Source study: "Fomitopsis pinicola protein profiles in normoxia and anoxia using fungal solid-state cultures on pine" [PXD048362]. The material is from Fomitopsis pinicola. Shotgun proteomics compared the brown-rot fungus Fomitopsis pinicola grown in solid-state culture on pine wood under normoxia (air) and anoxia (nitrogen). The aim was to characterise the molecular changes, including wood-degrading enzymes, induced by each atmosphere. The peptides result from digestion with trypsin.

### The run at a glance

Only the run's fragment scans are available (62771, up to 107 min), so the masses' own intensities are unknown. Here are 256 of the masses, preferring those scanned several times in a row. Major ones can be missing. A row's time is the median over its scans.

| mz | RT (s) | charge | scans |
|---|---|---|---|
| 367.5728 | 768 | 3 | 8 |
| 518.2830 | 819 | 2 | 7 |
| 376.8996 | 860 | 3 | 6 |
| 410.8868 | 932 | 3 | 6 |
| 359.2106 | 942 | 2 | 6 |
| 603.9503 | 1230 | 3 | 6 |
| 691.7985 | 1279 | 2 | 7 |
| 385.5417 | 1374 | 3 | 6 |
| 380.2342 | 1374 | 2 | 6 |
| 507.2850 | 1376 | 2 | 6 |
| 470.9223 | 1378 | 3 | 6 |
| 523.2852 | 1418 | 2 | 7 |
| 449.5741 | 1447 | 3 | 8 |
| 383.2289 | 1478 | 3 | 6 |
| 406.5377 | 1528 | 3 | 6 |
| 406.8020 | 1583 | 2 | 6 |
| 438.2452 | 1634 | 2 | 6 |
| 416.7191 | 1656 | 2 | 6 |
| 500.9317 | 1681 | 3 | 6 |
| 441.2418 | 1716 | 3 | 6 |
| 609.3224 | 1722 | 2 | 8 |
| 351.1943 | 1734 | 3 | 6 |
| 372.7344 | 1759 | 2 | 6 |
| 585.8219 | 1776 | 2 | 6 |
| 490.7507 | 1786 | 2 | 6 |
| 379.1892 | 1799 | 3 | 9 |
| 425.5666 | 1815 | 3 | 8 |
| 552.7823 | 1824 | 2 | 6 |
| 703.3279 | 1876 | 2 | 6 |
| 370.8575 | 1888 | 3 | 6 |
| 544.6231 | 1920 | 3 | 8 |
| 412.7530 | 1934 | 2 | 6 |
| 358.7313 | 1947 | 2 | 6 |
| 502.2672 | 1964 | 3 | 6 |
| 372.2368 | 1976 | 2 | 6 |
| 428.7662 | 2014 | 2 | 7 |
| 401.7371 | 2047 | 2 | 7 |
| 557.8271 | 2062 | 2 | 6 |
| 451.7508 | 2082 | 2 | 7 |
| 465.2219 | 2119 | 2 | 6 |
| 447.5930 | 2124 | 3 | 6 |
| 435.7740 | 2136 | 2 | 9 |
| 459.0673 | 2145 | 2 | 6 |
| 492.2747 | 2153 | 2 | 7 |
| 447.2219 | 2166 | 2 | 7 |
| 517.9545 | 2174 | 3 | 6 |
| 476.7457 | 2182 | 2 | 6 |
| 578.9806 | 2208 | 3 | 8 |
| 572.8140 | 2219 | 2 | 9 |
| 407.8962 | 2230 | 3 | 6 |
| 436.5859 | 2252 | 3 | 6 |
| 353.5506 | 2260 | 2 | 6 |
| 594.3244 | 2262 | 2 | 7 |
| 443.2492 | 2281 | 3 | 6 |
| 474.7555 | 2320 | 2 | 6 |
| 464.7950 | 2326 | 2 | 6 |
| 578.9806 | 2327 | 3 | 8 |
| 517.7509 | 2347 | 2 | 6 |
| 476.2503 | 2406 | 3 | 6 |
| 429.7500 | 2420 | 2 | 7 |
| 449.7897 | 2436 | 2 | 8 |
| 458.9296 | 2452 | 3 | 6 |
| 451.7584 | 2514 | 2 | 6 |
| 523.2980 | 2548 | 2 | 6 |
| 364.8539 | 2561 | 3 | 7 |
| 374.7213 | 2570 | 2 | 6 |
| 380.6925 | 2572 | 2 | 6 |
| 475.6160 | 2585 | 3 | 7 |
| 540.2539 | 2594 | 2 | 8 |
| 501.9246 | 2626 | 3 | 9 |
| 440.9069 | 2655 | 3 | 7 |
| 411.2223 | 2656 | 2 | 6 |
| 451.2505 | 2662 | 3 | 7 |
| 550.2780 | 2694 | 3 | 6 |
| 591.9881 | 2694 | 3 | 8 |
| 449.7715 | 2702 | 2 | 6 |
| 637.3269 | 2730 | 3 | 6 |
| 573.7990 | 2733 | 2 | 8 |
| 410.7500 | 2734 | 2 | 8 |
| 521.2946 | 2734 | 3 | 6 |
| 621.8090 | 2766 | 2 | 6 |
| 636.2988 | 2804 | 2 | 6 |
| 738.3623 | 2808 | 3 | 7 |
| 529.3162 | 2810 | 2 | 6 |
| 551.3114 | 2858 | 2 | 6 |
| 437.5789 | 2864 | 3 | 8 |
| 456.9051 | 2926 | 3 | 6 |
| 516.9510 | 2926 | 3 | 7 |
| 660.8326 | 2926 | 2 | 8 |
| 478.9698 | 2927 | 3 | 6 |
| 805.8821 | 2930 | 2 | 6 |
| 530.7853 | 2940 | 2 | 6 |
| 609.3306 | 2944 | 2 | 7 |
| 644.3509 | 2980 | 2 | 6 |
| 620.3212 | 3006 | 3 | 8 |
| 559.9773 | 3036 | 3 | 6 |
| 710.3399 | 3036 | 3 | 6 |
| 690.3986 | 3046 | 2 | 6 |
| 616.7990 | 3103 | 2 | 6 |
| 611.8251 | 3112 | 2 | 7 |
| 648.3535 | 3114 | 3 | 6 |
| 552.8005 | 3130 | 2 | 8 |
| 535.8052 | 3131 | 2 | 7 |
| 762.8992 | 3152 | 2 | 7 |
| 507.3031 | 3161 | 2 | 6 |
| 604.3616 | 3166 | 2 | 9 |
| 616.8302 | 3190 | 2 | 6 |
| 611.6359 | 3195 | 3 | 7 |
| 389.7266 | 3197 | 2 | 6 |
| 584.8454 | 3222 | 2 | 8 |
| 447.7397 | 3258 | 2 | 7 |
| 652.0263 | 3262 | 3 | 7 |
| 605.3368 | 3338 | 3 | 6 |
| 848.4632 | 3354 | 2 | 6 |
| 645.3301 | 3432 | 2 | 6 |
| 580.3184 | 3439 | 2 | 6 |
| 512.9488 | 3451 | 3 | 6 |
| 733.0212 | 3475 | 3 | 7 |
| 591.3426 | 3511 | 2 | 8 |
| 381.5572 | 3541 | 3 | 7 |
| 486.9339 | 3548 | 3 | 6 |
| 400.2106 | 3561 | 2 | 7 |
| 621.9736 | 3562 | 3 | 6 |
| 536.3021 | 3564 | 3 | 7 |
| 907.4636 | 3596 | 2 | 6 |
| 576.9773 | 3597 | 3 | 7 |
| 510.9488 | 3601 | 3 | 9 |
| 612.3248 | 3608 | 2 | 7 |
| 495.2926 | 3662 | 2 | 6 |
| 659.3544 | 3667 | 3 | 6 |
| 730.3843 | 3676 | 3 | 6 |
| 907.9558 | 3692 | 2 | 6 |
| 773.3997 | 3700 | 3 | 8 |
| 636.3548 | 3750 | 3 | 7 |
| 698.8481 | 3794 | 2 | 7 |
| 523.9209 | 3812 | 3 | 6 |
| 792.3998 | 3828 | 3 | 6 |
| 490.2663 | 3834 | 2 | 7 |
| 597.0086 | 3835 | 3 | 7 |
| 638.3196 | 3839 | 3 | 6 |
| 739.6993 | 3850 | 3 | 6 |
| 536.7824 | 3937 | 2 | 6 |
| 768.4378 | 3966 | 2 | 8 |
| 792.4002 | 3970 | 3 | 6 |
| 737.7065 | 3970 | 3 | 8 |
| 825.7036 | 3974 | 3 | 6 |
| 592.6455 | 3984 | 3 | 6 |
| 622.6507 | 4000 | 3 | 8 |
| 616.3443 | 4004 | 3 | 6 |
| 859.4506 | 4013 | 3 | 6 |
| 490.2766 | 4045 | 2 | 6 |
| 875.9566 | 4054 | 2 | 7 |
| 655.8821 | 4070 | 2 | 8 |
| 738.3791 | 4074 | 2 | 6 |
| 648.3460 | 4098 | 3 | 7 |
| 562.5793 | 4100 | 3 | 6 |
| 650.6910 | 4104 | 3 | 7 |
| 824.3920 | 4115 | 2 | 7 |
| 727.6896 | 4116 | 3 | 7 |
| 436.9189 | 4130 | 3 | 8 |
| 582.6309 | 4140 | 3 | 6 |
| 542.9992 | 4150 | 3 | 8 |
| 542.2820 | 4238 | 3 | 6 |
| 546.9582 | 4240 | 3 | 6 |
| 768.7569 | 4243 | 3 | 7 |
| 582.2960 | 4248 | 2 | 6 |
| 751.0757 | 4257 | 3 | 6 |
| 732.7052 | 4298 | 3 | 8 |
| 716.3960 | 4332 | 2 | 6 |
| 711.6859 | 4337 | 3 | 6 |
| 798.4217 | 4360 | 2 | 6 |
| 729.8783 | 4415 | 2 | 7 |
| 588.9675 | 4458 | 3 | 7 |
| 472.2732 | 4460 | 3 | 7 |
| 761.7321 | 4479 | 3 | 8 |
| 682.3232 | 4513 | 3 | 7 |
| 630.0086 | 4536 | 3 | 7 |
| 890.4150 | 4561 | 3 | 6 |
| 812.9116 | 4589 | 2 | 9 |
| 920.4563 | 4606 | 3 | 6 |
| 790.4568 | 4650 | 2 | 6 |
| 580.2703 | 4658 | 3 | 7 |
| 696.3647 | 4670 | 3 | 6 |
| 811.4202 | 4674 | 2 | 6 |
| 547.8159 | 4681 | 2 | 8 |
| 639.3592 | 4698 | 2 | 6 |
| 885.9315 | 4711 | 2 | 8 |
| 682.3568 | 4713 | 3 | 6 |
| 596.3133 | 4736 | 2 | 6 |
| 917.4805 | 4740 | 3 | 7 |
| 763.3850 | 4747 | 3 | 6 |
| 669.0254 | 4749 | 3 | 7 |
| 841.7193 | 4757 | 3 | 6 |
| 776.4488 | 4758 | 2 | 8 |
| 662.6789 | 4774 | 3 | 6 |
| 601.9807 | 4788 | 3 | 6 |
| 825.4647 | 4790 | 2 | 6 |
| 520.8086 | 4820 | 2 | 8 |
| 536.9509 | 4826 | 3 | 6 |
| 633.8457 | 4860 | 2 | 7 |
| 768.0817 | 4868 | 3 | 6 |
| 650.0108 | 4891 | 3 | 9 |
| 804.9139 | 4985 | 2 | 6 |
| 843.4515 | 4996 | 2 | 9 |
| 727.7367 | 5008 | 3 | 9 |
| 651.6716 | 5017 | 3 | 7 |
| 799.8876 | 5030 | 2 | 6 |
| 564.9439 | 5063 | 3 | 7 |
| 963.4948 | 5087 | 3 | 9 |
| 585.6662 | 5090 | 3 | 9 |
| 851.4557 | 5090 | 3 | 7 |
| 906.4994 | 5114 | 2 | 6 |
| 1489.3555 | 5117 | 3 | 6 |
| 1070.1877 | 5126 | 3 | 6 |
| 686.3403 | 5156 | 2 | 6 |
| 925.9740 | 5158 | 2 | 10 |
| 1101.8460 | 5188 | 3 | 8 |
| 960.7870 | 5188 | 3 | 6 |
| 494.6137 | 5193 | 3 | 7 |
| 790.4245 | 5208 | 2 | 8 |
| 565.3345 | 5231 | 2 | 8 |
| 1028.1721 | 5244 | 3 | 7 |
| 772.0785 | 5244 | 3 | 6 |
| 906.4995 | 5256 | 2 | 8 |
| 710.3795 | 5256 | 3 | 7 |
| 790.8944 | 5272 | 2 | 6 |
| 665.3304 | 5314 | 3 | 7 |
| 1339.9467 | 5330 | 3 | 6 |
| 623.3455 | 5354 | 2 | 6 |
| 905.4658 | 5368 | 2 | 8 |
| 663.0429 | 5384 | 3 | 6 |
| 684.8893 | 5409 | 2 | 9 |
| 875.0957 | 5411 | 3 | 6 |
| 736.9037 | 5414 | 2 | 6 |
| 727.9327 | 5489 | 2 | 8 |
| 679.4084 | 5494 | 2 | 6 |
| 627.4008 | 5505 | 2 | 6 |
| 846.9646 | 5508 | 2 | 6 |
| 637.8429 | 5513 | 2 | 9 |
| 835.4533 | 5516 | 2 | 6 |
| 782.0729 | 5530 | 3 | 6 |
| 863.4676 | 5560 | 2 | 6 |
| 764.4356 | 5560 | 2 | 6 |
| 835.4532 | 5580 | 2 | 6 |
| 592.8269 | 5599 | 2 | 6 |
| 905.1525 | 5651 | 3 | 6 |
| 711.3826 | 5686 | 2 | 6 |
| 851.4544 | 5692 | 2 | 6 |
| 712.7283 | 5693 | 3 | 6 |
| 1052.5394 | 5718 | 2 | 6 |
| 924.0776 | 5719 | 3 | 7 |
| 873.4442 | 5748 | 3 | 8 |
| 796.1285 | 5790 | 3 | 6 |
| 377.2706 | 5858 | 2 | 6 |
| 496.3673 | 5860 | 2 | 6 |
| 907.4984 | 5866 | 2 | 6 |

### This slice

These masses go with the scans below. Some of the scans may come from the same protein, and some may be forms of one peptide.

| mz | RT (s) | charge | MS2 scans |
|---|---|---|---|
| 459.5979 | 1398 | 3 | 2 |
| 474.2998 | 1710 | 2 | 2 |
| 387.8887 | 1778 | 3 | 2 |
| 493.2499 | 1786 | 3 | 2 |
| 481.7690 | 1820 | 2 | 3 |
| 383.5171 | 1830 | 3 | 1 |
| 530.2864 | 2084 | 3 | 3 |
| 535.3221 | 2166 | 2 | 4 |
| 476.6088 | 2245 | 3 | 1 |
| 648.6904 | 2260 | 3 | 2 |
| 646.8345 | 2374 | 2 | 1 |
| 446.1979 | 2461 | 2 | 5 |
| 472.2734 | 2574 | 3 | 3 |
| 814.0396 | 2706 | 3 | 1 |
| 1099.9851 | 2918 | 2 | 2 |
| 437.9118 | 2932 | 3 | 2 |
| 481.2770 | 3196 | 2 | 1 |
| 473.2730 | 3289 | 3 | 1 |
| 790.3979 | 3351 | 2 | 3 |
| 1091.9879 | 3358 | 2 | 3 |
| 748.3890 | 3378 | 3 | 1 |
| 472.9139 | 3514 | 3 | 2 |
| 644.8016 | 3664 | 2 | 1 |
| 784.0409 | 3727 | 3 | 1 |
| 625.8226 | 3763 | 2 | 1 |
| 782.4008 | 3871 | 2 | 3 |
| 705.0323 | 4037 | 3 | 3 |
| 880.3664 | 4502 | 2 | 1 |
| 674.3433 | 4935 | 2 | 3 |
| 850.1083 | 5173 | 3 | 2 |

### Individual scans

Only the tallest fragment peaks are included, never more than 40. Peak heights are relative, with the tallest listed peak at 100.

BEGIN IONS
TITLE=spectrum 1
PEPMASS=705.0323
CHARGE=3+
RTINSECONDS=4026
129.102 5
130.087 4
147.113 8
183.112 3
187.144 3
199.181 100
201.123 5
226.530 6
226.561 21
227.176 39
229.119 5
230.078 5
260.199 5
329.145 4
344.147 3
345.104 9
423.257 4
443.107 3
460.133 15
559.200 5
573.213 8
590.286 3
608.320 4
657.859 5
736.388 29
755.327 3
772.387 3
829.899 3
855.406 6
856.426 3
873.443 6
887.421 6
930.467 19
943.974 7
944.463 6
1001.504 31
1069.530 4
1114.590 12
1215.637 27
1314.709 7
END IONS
Peak assignments: 129.102 [y1-H2O], 130.087 [y1-NH3], 147.113 [y1], 183.112 [internal-VT-H2O], 199.181 [a2], 201.123 [internal-VT], 227.176 [b2], 229.119 [internal-ID], 230.078 [internal-DN], 260.199 [y2], 329.145 [internal-NDV], 344.147 [internal-IDD], 345.104 [internal-DDN], 423.257 [y3], 460.133 [internal-DDND], 590.286 [internal-PSEYL], 608.320 [y11++], 657.859 [y12++], 736.388 [y6], 772.387 [y14++], 829.899 [y15++], 856.426 [y7-NH3], 873.443 [y7], 887.421 [y16++], 930.467 [y8], 943.974 [y17++], 1001.504 [y9], 1114.590 [y10], 1215.637 [y11], 1314.709 [y12]
Sequences that fit: {"LIIDDNDVTIAGHPSEYLK": "99%"}
From: Transketolase-like pyrimidine-binding domain-containing protein (FOMPIDRAFT_1155393, S8G5V1, Fomitopsis schrenkii)

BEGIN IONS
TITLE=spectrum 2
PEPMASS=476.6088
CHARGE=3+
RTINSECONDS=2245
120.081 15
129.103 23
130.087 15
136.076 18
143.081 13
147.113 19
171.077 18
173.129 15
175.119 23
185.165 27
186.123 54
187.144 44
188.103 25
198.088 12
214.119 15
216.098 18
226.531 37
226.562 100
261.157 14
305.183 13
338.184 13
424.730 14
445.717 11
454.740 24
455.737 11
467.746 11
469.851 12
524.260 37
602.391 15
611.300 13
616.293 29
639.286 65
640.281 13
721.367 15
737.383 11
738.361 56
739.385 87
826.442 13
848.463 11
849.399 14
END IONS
Peak assignments: 129.103 [y1-H2O], 130.087 [y1-NH3], 147.113 [y1], 305.183 [y3], 454.740 [b9-NH3++], 602.391 [y6], 616.293 [b6], 826.442 [b8]
Sequences that fit: {"GTDKDVPIVVVGTK": "75%"}
From: Uncharacterized protein (FOMPIDRAFT_1025304, S8DUB5, Fomitopsis schrenkii), if the peptide is right

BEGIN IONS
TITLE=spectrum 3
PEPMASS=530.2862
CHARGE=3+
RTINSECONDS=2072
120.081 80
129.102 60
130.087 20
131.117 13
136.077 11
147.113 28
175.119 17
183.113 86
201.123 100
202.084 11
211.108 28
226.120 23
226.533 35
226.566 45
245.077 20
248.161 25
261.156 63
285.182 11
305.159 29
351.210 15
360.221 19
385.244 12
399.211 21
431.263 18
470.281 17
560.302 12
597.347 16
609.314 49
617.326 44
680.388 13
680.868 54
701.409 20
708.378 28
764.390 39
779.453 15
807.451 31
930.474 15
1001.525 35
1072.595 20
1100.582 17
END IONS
Peak assignments: 120.081 [imm. F], 129.102 [y1-H2O], 130.087 [y1-NH3], 147.113 [y1], 201.123 [a2], 211.108 [b2-H2O], 261.156 [y2], 305.159 [b6-H2O++], 360.221 [y3], 399.211 [internal-GANR], 431.263 [y4], 560.302 [y5], 609.314 [b6-H2O], 617.326 [y6], 680.868 [y13++], 708.378 [b7-H2O], 764.390 [y7], 807.451 [b8-H2O]
Sequences that fit: {"EVGANRVVFGEAVNK": "99%"}
From: Transketolase-like pyrimidine-binding domain-containing protein (FOMPIDRAFT_1155393, S8G5V1, Fomitopsis schrenkii)

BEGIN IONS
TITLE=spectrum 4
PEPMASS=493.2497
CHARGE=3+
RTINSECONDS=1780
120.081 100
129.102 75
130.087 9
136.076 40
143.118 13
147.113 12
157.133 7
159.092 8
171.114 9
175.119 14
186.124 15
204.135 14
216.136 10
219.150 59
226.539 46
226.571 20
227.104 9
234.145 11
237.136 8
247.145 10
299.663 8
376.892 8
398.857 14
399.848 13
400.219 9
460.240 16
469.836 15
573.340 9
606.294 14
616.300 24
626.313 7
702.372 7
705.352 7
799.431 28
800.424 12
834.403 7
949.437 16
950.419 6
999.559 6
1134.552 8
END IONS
Peak assignments: 120.081 [imm. F], 129.102 [y1-H2O], 130.087 [y1-NH3], 147.113 [y1], 186.124 [y2-H2O], 204.135 [y2], 219.150 [a2], 247.145 [b2], 606.294 [y5], 616.300 [y11++], 626.313 [internal-PGKDEV], 834.403 [y7], 949.437 [y8], 1134.552 [y10]
Sequences that fit: {"FVPGKDEVIC[+57.0215]EGK": "99%"}
From: Transketolase-like pyrimidine-binding domain-containing protein (FOMPIDRAFT_1155393, S8G5V1, Fomitopsis schrenkii)

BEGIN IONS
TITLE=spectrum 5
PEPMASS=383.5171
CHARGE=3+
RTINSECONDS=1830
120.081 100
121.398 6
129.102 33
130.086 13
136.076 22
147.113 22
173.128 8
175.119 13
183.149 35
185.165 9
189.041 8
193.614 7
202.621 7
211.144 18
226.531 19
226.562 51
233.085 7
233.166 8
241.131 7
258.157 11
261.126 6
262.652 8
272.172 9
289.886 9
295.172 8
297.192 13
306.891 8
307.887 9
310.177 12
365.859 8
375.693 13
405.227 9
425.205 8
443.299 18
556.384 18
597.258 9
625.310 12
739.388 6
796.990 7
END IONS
Peak assignments: 120.081 [imm. F], 129.102 [y1-H2O], 130.086 [y1-NH3], 136.076 [imm. Y], 147.113 [y1], 241.131 [b2-NH3], 258.157 [b2], 310.177 [y2], 405.227 [b3], 425.205 [y3], 597.258 [y5]
Sequences that fit: {"TRFFGDDYK": "99%"}
From: Transketolase-like pyrimidine-binding domain-containing protein (FOMPIDRAFT_1155393, S8G5V1, Fomitopsis schrenkii)

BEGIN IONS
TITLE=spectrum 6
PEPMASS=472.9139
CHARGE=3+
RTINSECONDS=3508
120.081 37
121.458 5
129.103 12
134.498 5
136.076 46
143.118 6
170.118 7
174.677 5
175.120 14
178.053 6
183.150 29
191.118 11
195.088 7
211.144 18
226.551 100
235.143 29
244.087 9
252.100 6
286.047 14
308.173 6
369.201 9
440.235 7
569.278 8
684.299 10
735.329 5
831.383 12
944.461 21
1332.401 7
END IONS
Peak assignments: 120.081 [imm. F], 136.076 [imm. Y], 175.120 [y1], 183.150 [internal-PI-CO], 195.088 [internal-GH], 211.144 [internal-PI], 235.143 [a2], 369.201 [y3], 440.235 [y4], 569.278 [y5], 684.299 [y6], 831.383 [y7], 944.461 [y8]
Sequences that fit: {"YVPILFDEAGHR": "99%"}
From: Transketolase-like pyrimidine-binding domain-containing protein (FOMPIDRAFT_1155393, S8G5V1, Fomitopsis schrenkii)

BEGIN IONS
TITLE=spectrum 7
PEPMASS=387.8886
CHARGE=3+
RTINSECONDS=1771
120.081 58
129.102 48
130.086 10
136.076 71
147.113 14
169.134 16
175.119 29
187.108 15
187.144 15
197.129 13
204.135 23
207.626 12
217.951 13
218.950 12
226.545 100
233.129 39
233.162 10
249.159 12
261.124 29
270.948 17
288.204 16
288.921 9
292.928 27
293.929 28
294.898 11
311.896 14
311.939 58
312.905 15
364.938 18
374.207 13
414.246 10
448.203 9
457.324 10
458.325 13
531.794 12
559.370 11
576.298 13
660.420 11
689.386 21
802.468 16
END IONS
Peak assignments: 129.102 [y1-H2O], 130.086 [y1-NH3], 136.076 [imm. Y], 147.113 [y1], 169.134 [a2], 187.108 [y2-NH3], 197.129 [b2], 204.135 [y2], 374.207 [internal-PYI], 448.203 [y4], 531.794 [y9++], 576.298 [y5], 689.386 [y6], 802.468 [y7]
Sequences that fit: {"VPYILKEDGK": "99%"}
From: Transketolase-like pyrimidine-binding domain-containing protein (FOMPIDRAFT_1155393, S8G5V1, Fomitopsis schrenkii)

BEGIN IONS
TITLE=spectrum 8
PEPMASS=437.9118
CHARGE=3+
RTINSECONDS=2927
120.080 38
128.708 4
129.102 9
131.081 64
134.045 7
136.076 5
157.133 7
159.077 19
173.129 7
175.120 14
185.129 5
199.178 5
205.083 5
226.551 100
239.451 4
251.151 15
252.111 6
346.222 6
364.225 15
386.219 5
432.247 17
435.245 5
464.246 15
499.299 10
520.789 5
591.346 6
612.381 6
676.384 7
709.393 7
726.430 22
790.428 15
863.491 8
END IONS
Peak assignments: 131.081 [a2], 159.077 [b2], 175.120 [y1], 432.247 [y7-CH4SO++], 435.245 [y3], 464.246 [y7++], 499.299 [y4-CH4SO], 520.789 [y8++], 612.381 [y5-CH4SO], 676.384 [y5], 726.430 [y6-CH4SO], 790.428 [y6], 863.491 [y7-CH4SO]
Sequences that fit: {"SALLHNIQIM[+15.9949]R": "99%"}
From: Transketolase-like pyrimidine-binding domain-containing protein (FOMPIDRAFT_1155393, S8G5V1, Fomitopsis schrenkii)

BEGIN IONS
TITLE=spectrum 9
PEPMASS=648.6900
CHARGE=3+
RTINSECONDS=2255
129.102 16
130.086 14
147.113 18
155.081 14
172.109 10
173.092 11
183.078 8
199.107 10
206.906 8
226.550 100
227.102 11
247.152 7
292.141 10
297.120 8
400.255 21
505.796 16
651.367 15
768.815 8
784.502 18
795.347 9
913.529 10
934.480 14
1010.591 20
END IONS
Peak assignments: 129.102 [y1-H2O], 130.086 [y1-NH3], 147.113 [y1], 155.081 [internal-PG], 173.092 [a2], 183.078 [b2-H2O], 199.107 [internal-TP], 227.102 [internal-PE], 292.141 [internal-PGH], 297.120 [b3-H2O], 400.255 [y4], 505.796 [y10++], 651.367 [y13++], 784.502 [y8], 913.529 [y9], 934.480 [b9], 1010.591 [y10]
Sequences that fit: {"EANSKLPGHPELGLTPGVK": "90%"}
From: Transketolase-like pyrimidine-binding domain-containing protein (FOMPIDRAFT_1155393, S8G5V1, Fomitopsis schrenkii)

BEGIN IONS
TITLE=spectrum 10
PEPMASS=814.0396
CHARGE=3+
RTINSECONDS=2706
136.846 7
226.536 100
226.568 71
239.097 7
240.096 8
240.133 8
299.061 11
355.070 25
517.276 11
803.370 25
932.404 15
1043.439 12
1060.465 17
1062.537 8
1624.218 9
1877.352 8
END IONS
Peak assignments: 240.133 [b2-H2O], 517.276 [y5], 803.370 [y8], 932.404 [y9], 1043.439 [y10-NH3], 1060.465 [y10]
Sequences that fit: {"EKTVFMLGSDGSQQEGNDAEAAR": "60%"}
From: Transketolase-like pyrimidine-binding domain-containing protein (FOMPIDRAFT_1155393, S8G5V1, Fomitopsis schrenkii), if the peptide is right

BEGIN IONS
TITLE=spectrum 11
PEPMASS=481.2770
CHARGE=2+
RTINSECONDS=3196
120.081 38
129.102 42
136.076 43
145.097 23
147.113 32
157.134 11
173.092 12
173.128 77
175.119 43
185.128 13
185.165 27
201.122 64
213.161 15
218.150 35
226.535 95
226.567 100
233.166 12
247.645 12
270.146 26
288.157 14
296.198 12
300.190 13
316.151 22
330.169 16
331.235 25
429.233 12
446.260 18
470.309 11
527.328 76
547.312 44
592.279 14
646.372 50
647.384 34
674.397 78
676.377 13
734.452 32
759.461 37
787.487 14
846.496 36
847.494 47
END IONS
Peak assignments: 120.081 [imm. F], 175.119 [y1], 270.146 [b3-H2O], 288.157 [b3], 296.198 [internal-PVV], 470.309 [y4], 527.328 [y5], 674.397 [y6], 787.487 [y7]
Sequences that fit: {"SSLFGPVVR": "99%"}
From: Zn(2)-C6 fungal-type domain-containing protein (FOMPIDRAFT_1034579, S8EPE8, Fomitopsis schrenkii)
Probable co-eluting peptide: LSLVTDIAK (2+), giving 147.113 [y1], 201.122 [b2], 218.150 [y2], 331.235 [y3], 446.260 [y4], 547.312 [y5], 759.461 [y7], 846.496 [y8]

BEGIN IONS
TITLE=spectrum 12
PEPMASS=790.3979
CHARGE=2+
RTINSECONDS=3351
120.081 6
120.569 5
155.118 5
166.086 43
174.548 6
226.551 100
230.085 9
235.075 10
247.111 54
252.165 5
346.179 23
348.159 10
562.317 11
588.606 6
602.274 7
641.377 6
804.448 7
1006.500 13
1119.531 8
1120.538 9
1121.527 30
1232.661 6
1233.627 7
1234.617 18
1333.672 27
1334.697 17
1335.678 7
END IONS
Peak assignments: 247.111 [b2], 346.179 [b3], 562.317 [y6], 804.448 [y8], 1006.500 [y10], 1121.527 [y11], 1234.617 [y12], 1333.672 [y13]
Sequences that fit: {"VM[+15.9949]VIDSDLEGSTGLK": "90%"}
From: Transketolase-like pyrimidine-binding domain-containing protein (FOMPIDRAFT_1155393, S8G5V1, Fomitopsis schrenkii)

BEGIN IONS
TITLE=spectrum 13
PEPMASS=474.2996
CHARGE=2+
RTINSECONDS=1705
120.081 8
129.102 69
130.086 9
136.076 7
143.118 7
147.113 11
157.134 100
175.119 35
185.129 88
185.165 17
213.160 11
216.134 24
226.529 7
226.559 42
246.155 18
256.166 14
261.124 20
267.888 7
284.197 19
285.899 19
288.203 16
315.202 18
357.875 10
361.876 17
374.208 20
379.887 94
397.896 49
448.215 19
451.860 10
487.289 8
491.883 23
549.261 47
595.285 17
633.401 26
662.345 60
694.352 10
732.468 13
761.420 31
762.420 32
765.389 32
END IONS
Peak assignments: 129.102 [y1-H2O], 130.086 [y1-NH3], 136.076 [imm. Y], 147.113 [y1], 216.134 [b2], 315.202 [b3], 633.401 [y5], 732.468 [y6]
Sequences that fit: {"SKVPYILK": "90%"}
From: Transketolase-like pyrimidine-binding domain-containing protein (FOMPIDRAFT_1155393, S8G5V1, Fomitopsis schrenkii)

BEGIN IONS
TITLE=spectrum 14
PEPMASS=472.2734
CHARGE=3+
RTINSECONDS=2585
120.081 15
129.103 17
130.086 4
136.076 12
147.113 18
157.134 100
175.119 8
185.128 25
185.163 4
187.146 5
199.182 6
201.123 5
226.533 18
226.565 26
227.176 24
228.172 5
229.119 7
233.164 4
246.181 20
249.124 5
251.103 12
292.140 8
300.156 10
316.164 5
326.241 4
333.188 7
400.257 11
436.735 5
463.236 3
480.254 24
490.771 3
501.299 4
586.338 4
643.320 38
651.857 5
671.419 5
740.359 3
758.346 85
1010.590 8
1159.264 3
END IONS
Compared with scan 9, the neutral mass is about 529.25 Da lighter. Shared peaks include scan 9's y1, y4 and y10.
Peak assignments: 129.103 [y1-H2O], 130.086 [y1-NH3], 147.113 [y1], 228.172 [y2-H2O], 246.181 [y2], 316.164 [b6++], 400.257 [y4], 501.299 [y5], 1010.590 [y10]
Sequences that fit: {"LPGHPELGLTPGVK": "90%"}
From: Transketolase-like pyrimidine-binding domain-containing protein (FOMPIDRAFT_1155393, S8G5V1, Fomitopsis schrenkii)
Probable co-eluting peptide: AIDYFTGR (2+), giving 175.119 [y1], 185.128 [b2], 300.156 [b3], 333.188 [y3], 480.254 [y4], 643.320 [y5], 758.346 [y6]

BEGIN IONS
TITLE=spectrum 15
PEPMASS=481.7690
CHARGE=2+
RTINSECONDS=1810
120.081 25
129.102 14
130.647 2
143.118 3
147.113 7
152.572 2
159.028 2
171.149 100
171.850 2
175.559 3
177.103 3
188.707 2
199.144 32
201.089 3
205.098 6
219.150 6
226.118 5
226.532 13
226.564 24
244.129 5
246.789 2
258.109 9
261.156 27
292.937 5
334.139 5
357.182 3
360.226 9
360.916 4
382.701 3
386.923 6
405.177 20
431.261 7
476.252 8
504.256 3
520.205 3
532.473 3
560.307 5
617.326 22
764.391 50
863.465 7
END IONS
Compared with scan 3, the neutral mass is about 626.31 Da lighter. Shared peaks include that scan's y1, y2, y3, y4, y5, y6 and y7.
Peak assignments: 120.081 [imm. F], 129.102 [y1-H2O], 147.113 [y1], 171.149 [a2], 177.103 [internal-FG-CO], 199.144 [b2], 201.089 [internal-EA], 205.098 [internal-FG], 244.129 [y2-NH3], 258.109 [internal-GEA], 261.156 [y2], 334.139 [internal-FGE], 360.226 [y3], 382.701 [y7++], 405.177 [internal-FGEA], 431.261 [y4], 560.307 [y5], 617.326 [y6], 764.391 [y7], 863.465 [y8]
Sequences that fit: {"VVFGEAVNK": "99%"}
From: Transketolase-like pyrimidine-binding domain-containing protein (FOMPIDRAFT_1155393, S8G5V1, Fomitopsis schrenkii)

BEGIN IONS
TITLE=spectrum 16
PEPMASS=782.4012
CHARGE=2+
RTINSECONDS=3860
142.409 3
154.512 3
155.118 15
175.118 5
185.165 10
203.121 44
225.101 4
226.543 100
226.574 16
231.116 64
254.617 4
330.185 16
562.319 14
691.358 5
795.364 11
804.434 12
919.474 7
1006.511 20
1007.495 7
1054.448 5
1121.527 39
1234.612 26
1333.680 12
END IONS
Against scan 12, this peptide measures about 15.99 Da lighter. Shared peaks include that scan's y6, y8, y10, y11, y12 and y13. Shifted by that mass: that scan's b2 to 231.116, b3 to 330.185.
Peak assignments: 203.121 [a2], 231.116 [b2], 330.185 [b3], 562.319 [y6], 691.358 [y7], 804.434 [y8], 919.474 [y9], 1006.511 [y10], 1121.527 [y11], 1234.612 [y12], 1333.680 [y13]
Sequences that fit: {"VMVIDSDLEGSTGLK": "99%"}
From: Transketolase-like pyrimidine-binding domain-containing protein (FOMPIDRAFT_1155393, S8G5V1, Fomitopsis schrenkii)

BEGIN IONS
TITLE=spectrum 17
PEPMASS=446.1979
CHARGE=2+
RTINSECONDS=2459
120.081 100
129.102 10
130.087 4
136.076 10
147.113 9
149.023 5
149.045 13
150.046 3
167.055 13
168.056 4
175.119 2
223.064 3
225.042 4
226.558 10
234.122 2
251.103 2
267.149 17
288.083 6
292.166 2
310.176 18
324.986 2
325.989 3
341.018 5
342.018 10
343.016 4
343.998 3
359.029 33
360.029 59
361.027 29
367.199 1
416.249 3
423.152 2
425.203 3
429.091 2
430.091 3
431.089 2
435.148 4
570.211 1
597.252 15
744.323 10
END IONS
Relative to scan 5, the neutral mass is about 257.15 Da lighter. Shared peaks include scan 5's y1, y2, y3 and y5.
Peak assignments: 120.081 [imm. F], 129.102 [y1-H2O], 130.087 [y1-NH3], 136.076 [imm. Y], 147.113 [y1], 267.149 [a2], 288.083 [internal-GDD], 292.166 [y2-H2O], 310.176 [y2], 425.203 [y3], 435.148 [internal-FGDD], 597.252 [y5], 744.323 [y6]
Sequences that fit: {"FFGDDYK": "99%"}
From: Transketolase-like pyrimidine-binding domain-containing protein (FOMPIDRAFT_1155393, S8G5V1, Fomitopsis schrenkii)

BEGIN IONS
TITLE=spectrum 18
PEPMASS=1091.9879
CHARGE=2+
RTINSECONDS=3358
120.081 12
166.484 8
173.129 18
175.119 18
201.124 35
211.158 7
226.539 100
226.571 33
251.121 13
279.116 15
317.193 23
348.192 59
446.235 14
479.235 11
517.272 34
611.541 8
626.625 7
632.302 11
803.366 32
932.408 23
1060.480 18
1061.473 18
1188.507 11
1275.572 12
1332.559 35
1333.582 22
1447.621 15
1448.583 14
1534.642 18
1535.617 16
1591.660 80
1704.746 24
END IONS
Peak assignments: 120.081 [imm. F], 173.129 [a2], 175.119 [y1], 201.124 [b2], 251.121 [internal-FM-CO], 279.116 [internal-FM], 317.193 [y3], 348.192 [b3], 446.235 [y4], 479.235 [b4], 517.272 [y5], 632.302 [y6], 803.366 [y8], 932.408 [y9], 1060.480 [y10], 1188.507 [y11], 1275.572 [y12], 1332.559 [y13], 1447.621 [y14], 1534.642 [y15], 1591.660 [y16], 1704.746 [y17]
Sequences that fit: {"TVFMLGSDGSQQEGNDAEAAR": "99%"}
From: Transketolase-like pyrimidine-binding domain-containing protein (FOMPIDRAFT_1155393, S8G5V1, Fomitopsis schrenkii)

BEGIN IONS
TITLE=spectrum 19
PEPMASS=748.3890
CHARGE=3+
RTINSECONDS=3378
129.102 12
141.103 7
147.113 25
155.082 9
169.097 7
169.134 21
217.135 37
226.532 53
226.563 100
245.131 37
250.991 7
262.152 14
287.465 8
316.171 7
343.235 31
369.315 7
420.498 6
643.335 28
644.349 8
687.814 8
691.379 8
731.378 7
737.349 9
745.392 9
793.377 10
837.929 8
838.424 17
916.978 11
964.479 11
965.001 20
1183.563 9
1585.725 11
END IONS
Peak assignments: 129.102 [y1-H2O], 147.113 [y1], 217.135 [a2], 245.131 [b2], 316.171 [b3], 343.235 [y3], 643.335 [y19+++], 837.929 [y16++]
Sequences that fit: {"LMAPGVADIEGSTHGHDVIPVK": "60%"}
From: Transketolase-like pyrimidine-binding domain-containing protein (FOMPIDRAFT_1155393, S8G5V1, Fomitopsis schrenkii), if the peptide is right

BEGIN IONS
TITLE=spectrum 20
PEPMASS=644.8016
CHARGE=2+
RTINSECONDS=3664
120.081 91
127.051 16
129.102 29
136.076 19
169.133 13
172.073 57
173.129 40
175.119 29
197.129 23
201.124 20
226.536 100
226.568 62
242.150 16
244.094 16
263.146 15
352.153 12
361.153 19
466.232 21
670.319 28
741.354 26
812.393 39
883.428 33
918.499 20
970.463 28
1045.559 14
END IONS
Peak assignments: 120.081 [imm. F], 129.102 [y1-H2O], 172.073 [b2], 466.232 [y4], 670.319 [y6], 741.354 [y7], 812.393 [y8], 883.428 [y9], 970.463 [y10]
Sequences that fit: {"GNFSAAAGFGFDK": "99%"}
From: Transketolase-like pyrimidine-binding domain-containing protein (FOMPIDRAFT_1155393, S8G5V1, Fomitopsis schrenkii)

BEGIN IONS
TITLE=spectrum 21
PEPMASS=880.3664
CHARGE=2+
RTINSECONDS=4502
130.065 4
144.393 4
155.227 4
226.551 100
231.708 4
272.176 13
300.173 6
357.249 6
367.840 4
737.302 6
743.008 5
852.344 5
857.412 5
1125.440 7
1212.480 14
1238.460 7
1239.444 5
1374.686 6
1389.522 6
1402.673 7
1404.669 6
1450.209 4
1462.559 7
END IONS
Peak assignments: none made
Sequences that fit: unidentified

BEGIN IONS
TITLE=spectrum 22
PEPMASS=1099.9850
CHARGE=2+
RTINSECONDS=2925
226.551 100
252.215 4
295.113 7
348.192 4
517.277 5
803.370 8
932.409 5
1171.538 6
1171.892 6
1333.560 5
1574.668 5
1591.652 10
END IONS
Compared with scan 18, the neutral mass is about 15.99 Da heavier. Recurring here: scan 18's b3, y5, y8, y9 and y16.
Peak assignments: 348.192 [b3], 517.277 [y5], 803.370 [y8], 932.409 [y9], 1591.652 [y16]
Sequences that fit: {"TVFM[+15.9949]LGSDGSQQEGNDAEAAR": "90%"}
From: Transketolase-like pyrimidine-binding domain-containing protein (FOMPIDRAFT_1155393, S8G5V1, Fomitopsis schrenkii)

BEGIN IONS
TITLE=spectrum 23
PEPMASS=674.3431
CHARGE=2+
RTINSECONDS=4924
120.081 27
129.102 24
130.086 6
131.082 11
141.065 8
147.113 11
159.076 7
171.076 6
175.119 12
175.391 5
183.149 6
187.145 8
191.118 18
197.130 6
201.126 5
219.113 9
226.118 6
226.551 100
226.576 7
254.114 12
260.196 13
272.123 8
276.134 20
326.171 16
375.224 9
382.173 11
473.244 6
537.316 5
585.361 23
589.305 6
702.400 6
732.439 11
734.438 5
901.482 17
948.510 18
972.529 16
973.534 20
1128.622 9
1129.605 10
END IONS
Peak assignments: 120.081 [imm. F], 129.102 [y1-H2O], 130.086 [y1-NH3], 147.113 [y1], 171.076 [b2], 254.114 [b3-H2O], 260.196 [y2], 272.123 [b3], 326.171 [internal-PID], 375.224 [y3], 382.173 [b4-H2O], 585.361 [y5], 589.305 [y10++], 732.439 [y6], 948.510 [y8]
Sequences that fit: {"[+42.0106]-AGTQSEFPIDLK": "99%"}
From: Transketolase-like pyrimidine-binding domain-containing protein (FOMPIDRAFT_1155393, S8G5V1, Fomitopsis schrenkii)

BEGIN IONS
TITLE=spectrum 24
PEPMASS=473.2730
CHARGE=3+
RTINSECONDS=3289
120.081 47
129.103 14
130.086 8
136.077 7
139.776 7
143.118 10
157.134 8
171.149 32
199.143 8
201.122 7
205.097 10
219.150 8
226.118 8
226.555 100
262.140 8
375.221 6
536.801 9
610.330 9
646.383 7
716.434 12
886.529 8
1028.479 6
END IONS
Compared with scan 15, this peptide measures about 455.27 Da heavier. The peaks in common include scan 15's b2. Moved by the same mass, divided by the ion's charge: that scan's y2 to 716.434 (y6 here), y4 to 886.529 (y8 here), y7++ to 610.330 (y11++ here).
Peak assignments: 120.081 [imm. F], 129.103 [y1-H2O], 130.086 [y1-NH3], 171.149 [a2], 199.143 [b2], 205.097 [internal-FG], 262.140 [y2], 375.221 [y3], 536.801 [y10++], 610.330 [y11++], 716.434 [y6], 886.529 [y8]
Sequences that fit: {"VVFGEAVNKVLDK": "99%"}
From: Transketolase-like pyrimidine-binding domain-containing protein (FOMPIDRAFT_1155393, S8G5V1, Fomitopsis schrenkii)

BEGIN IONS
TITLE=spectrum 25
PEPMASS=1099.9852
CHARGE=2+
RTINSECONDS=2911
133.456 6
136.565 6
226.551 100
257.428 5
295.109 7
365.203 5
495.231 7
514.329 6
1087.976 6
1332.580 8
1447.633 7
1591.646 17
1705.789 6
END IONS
Compared with scan 18, the neutral mass is about 15.99 Da heavier. Shared peaks include that scan's y13, y14 and y16. Moved by the same mass: scan 18's b4 to 495.231.
Peak assignments: 495.231 [b4], 1332.580 [y13], 1447.633 [y14], 1591.646 [y16]
Sequences that fit: {"TVFM[+15.9949]LGSDGSQQEGNDAEAAR": "60%"}
From: Transketolase-like pyrimidine-binding domain-containing protein (FOMPIDRAFT_1155393, S8G5V1, Fomitopsis schrenkii), if the peptide is right

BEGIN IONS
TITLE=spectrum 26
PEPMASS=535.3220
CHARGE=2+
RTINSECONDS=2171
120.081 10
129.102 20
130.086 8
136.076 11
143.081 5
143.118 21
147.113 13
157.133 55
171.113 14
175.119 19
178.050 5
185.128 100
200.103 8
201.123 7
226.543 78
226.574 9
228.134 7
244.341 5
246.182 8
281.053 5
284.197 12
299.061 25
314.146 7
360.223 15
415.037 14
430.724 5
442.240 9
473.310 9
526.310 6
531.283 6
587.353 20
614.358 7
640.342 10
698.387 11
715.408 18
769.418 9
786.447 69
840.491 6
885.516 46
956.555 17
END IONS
Peak assignments: 129.102 [y1-H2O], 130.086 [y1-NH3], 143.118 [internal-AV-CO], 147.113 [y1], 157.133 [a2], 171.113 [internal-AV], 185.128 [b2], 200.103 [internal-AQ], 228.134 [internal-NL], 246.182 [y2], 284.197 [b3], 314.146 [internal-AQN], 360.223 [y3], 473.310 [y4], 526.310 [precursor-H2O++], 587.353 [y5], 698.387 [y6-NH3], 715.408 [y6], 769.418 [y7-NH3], 786.447 [y7], 885.516 [y8], 956.555 [y9]
Sequences that fit: {"LAVAQNLNVK": "99%"}
From: Transketolase-like pyrimidine-binding domain-containing protein (FOMPIDRAFT_1155393, S8G5V1, Fomitopsis schrenkii)

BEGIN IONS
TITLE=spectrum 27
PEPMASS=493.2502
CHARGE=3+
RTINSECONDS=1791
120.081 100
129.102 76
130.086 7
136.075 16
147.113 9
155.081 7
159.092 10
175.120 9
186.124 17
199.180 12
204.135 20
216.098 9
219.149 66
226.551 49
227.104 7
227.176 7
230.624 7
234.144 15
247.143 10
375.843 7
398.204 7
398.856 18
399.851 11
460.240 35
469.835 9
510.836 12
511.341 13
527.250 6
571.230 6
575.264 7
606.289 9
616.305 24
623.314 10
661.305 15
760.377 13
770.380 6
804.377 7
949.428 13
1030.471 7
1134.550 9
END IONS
The same precursor as scan 4 and at about the same time. Recurring here: that scan's b2, y1, y2, y5, y8, y10 and y11++.
Peak assignments: 120.081 [imm. F], 129.102 [y1-H2O], 130.086 [y1-NH3], 147.113 [y1], 186.124 [y2-H2O], 204.135 [y2], 219.149 [a2], 247.143 [b2], 398.204 [internal-PGKD], 527.250 [internal-PGKDE], 606.289 [y5], 616.305 [y11++], 949.428 [y8], 1134.550 [y10]
Sequences that fit: {"FVPGKDEVIC[+57.0215]EGK": "99%"}
From: Transketolase-like pyrimidine-binding domain-containing protein (FOMPIDRAFT_1155393, S8G5V1, Fomitopsis schrenkii)

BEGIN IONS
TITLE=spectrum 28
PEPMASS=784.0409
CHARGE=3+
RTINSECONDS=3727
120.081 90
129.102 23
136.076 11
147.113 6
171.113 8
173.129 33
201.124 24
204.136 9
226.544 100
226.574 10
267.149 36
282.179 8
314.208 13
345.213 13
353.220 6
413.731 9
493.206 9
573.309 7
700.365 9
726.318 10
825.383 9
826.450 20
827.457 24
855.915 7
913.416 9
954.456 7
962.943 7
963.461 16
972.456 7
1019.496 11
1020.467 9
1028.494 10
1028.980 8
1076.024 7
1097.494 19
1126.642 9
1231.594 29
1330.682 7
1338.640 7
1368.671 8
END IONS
Peak assignments: 120.081 [imm. F], 129.102 [y1-H2O], 136.076 [imm. Y], 147.113 [y1], 204.136 [y2], 267.149 [a2], 493.206 [y4], 1019.496 [y18-H2O++], 1028.494 [y18++], 1231.594 [y11], 1330.682 [y12]
Sequences that fit: {"FFGDDYKFVPGKDEVIC[+57.0215]EGK": "90%"}
From: Transketolase-like pyrimidine-binding domain-containing protein (FOMPIDRAFT_1155393, S8G5V1, Fomitopsis schrenkii)

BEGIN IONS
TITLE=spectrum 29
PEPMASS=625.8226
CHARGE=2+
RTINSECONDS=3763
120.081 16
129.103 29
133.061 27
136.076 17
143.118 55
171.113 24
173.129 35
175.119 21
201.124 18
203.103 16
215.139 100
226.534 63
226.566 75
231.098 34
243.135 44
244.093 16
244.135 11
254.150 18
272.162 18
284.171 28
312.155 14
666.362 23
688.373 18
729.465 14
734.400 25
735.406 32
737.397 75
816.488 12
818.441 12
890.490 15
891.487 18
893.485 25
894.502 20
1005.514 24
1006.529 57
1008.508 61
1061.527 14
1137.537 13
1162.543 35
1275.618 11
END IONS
Peak assignments: none made
Sequences that fit: no peptide assigned

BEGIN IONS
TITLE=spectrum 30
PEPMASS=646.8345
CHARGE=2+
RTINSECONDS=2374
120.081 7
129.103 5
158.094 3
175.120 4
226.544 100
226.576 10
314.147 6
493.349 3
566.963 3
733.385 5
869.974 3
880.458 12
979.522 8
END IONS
Peak assignments: 120.081 [imm. F], 158.094 [a2], 175.120 [y1], 314.147 [b3], 733.385 [y7], 880.458 [y8], 979.522 [y9]
Sequences that fit: {"NAQVFTGASIER": "90%"}
From: Zn(2)-C6 fungal-type domain-containing protein (FOMPIDRAFT_1034579, S8EPE8, Fomitopsis schrenkii)

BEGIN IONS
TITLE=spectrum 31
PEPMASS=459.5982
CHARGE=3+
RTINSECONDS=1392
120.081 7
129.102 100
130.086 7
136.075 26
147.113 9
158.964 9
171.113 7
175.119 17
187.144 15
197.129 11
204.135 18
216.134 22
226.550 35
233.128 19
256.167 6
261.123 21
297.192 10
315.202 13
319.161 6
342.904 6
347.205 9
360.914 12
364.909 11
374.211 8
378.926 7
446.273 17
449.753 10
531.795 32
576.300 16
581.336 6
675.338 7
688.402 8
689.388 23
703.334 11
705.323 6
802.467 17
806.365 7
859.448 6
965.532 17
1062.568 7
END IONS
Compared with scan 7, the neutral mass is about 215.13 Da heavier. Recurring here: scan 7's y1, y2, y5, y6, y7 and y9++.
Peak assignments: 129.102 [y1-H2O], 130.086 [y1-NH3], 136.075 [imm. Y], 147.113 [y1], 204.135 [y2], 216.134 [b2], 297.192 [b3-H2O], 315.202 [b3], 319.161 [y3], 374.211 [internal-PYI], 531.795 [y9++], 576.300 [y5], 581.336 [y10++], 688.402 [b6], 689.388 [y6], 802.467 [y7], 965.532 [y8]
Sequences that fit: {"SKVPYILKEDGK": "99%"}
From: Transketolase-like pyrimidine-binding domain-containing protein (FOMPIDRAFT_1155393, S8G5V1, Fomitopsis schrenkii)

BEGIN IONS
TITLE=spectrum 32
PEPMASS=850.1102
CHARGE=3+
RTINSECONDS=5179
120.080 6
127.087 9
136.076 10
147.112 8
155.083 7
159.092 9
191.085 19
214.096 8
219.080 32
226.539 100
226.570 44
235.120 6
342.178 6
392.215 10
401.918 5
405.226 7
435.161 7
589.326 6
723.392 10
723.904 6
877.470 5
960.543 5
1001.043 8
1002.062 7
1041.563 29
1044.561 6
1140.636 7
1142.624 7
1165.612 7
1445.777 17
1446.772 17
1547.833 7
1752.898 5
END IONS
Peak assignments: 136.076 [imm. Y], 147.112 [y1], 155.083 [b2-CH4SO], 159.092 [y3-H2O++], 191.085 [a2], 219.080 [b2], 342.178 [internal-LNN], 392.215 [y4], 405.226 [internal-PHAV], 435.161 [b4], 723.392 [y13++], 1001.043 [y18++], 1041.563 [y9], 1140.636 [y10], 1165.612 [y21++], 1445.777 [y13], 1446.772 [y13 iso1]
Sequences that fit: {"M[+15.9949]ATDILNNITPHAVPYLYIGSTK": "90%"}
From: Transketolase-like pyrimidine-binding domain-containing protein (FOMPIDRAFT_1155393, S8G5V1, Fomitopsis schrenkii)

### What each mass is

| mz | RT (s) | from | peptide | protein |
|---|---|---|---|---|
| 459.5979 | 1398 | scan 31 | SKVPYILKEDGK | Transketolase-like pyrimidine-binding domain-containing protein (S8G5V1) |
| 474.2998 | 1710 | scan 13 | SKVPYILK | Transketolase-like pyrimidine-binding domain-containing protein (S8G5V1) |
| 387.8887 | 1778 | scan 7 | VPYILKEDGK | Transketolase-like pyrimidine-binding domain-containing protein (S8G5V1) |
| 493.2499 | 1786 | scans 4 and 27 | FVPGKDEVIC[+57.0215]EGK | Transketolase-like pyrimidine-binding domain-containing protein (S8G5V1) |
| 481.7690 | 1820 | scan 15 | VVFGEAVNK | Transketolase-like pyrimidine-binding domain-containing protein (S8G5V1) |
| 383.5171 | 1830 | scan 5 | TRFFGDDYK | Transketolase-like pyrimidine-binding domain-containing protein (S8G5V1) |
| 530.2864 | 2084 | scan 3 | EVGANRVVFGEAVNK | Transketolase-like pyrimidine-binding domain-containing protein (S8G5V1) |
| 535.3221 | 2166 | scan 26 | LAVAQNLNVK | Transketolase-like pyrimidine-binding domain-containing protein (S8G5V1) |
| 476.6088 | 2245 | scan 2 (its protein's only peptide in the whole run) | GTDKDVPIVVVGTK (uncertain) | Uncharacterized protein (S8DUB5), if the peptide is right (rests on one peptide) |
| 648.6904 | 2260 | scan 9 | EANSKLPGHPELGLTPGVK | Transketolase-like pyrimidine-binding domain-containing protein (S8G5V1) |
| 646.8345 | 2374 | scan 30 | NAQVFTGASIER | Zn(2)-C6 fungal-type domain-containing protein (S8EPE8) |
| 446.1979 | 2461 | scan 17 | FFGDDYK | Transketolase-like pyrimidine-binding domain-containing protein (S8G5V1) |
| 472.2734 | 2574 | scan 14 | LPGHPELGLTPGVK | Transketolase-like pyrimidine-binding domain-containing protein (S8G5V1) |
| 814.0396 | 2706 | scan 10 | EKTVFMLGSDGSQQEGNDAEAAR (uncertain) | Transketolase-like pyrimidine-binding domain-containing protein (S8G5V1), if the peptide is right |
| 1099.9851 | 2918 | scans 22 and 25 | TVFM[+15.9949]LGSDGSQQEGNDAEAAR | Transketolase-like pyrimidine-binding domain-containing protein (S8G5V1) |
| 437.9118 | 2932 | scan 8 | SALLHNIQIM[+15.9949]R | Transketolase-like pyrimidine-binding domain-containing protein (S8G5V1) |
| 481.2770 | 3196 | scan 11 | SSLFGPVVR | Zn(2)-C6 fungal-type domain-containing protein (S8EPE8) |
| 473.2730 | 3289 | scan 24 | VVFGEAVNKVLDK | Transketolase-like pyrimidine-binding domain-containing protein (S8G5V1) |
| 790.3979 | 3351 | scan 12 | VM[+15.9949]VIDSDLEGSTGLK | Transketolase-like pyrimidine-binding domain-containing protein (S8G5V1) |
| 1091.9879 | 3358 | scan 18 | TVFMLGSDGSQQEGNDAEAAR | Transketolase-like pyrimidine-binding domain-containing protein (S8G5V1) |
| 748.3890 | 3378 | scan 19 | LMAPGVADIEGSTHGHDVIPVK (uncertain) | Transketolase-like pyrimidine-binding domain-containing protein (S8G5V1), if the peptide is right |
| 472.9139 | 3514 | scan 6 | YVPILFDEAGHR | Transketolase-like pyrimidine-binding domain-containing protein (S8G5V1) |
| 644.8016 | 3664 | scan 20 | GNFSAAAGFGFDK | Transketolase-like pyrimidine-binding domain-containing protein (S8G5V1) |
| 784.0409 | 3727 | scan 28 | FFGDDYKFVPGKDEVIC[+57.0215]EGK | Transketolase-like pyrimidine-binding domain-containing protein (S8G5V1) |
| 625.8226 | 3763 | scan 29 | not assigned | - |
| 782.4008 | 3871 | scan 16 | VMVIDSDLEGSTGLK | Transketolase-like pyrimidine-binding domain-containing protein (S8G5V1) |
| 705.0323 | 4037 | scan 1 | LIIDDNDVTIAGHPSEYLK | Transketolase-like pyrimidine-binding domain-containing protein (S8G5V1) |
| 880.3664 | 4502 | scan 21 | not assigned | - |
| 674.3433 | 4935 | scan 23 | [+42.0106]-AGTQSEFPIDLK | Transketolase-like pyrimidine-binding domain-containing protein (S8G5V1) |
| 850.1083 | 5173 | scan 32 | M[+15.9949]ATDILNNITPHAVPYLYIGSTK | Transketolase-like pyrimidine-binding domain-containing protein (S8G5V1) |

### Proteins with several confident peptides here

- Scans 1, 3, 4, 5, 6, 7, 8, 9, 12, 13, 14, 15, 16, 17, 18, 20, 22, 23, 24, 26, 27, 28, 31 and 32: 21 peptides of Transketolase-like pyrimidine-binding domain-containing protein (FOMPIDRAFT_1155393, S8G5V1, Fomitopsis schrenkii). These scans cover residues 2-13, 33-43, 86-97, 121-139, 163-212, 295-336, 346-360, 379-391 and 488-521 of its 639 residues. Scans 10, 19 and 25 may belong here too.
- Scans 11 and 30: 2 peptides of Zn(2)-C6 fungal-type domain-containing protein (FOMPIDRAFT_1034579, S8EPE8, Fomitopsis schrenkii). These scans cover residues 98-109 and 355-363 of its 761 residues.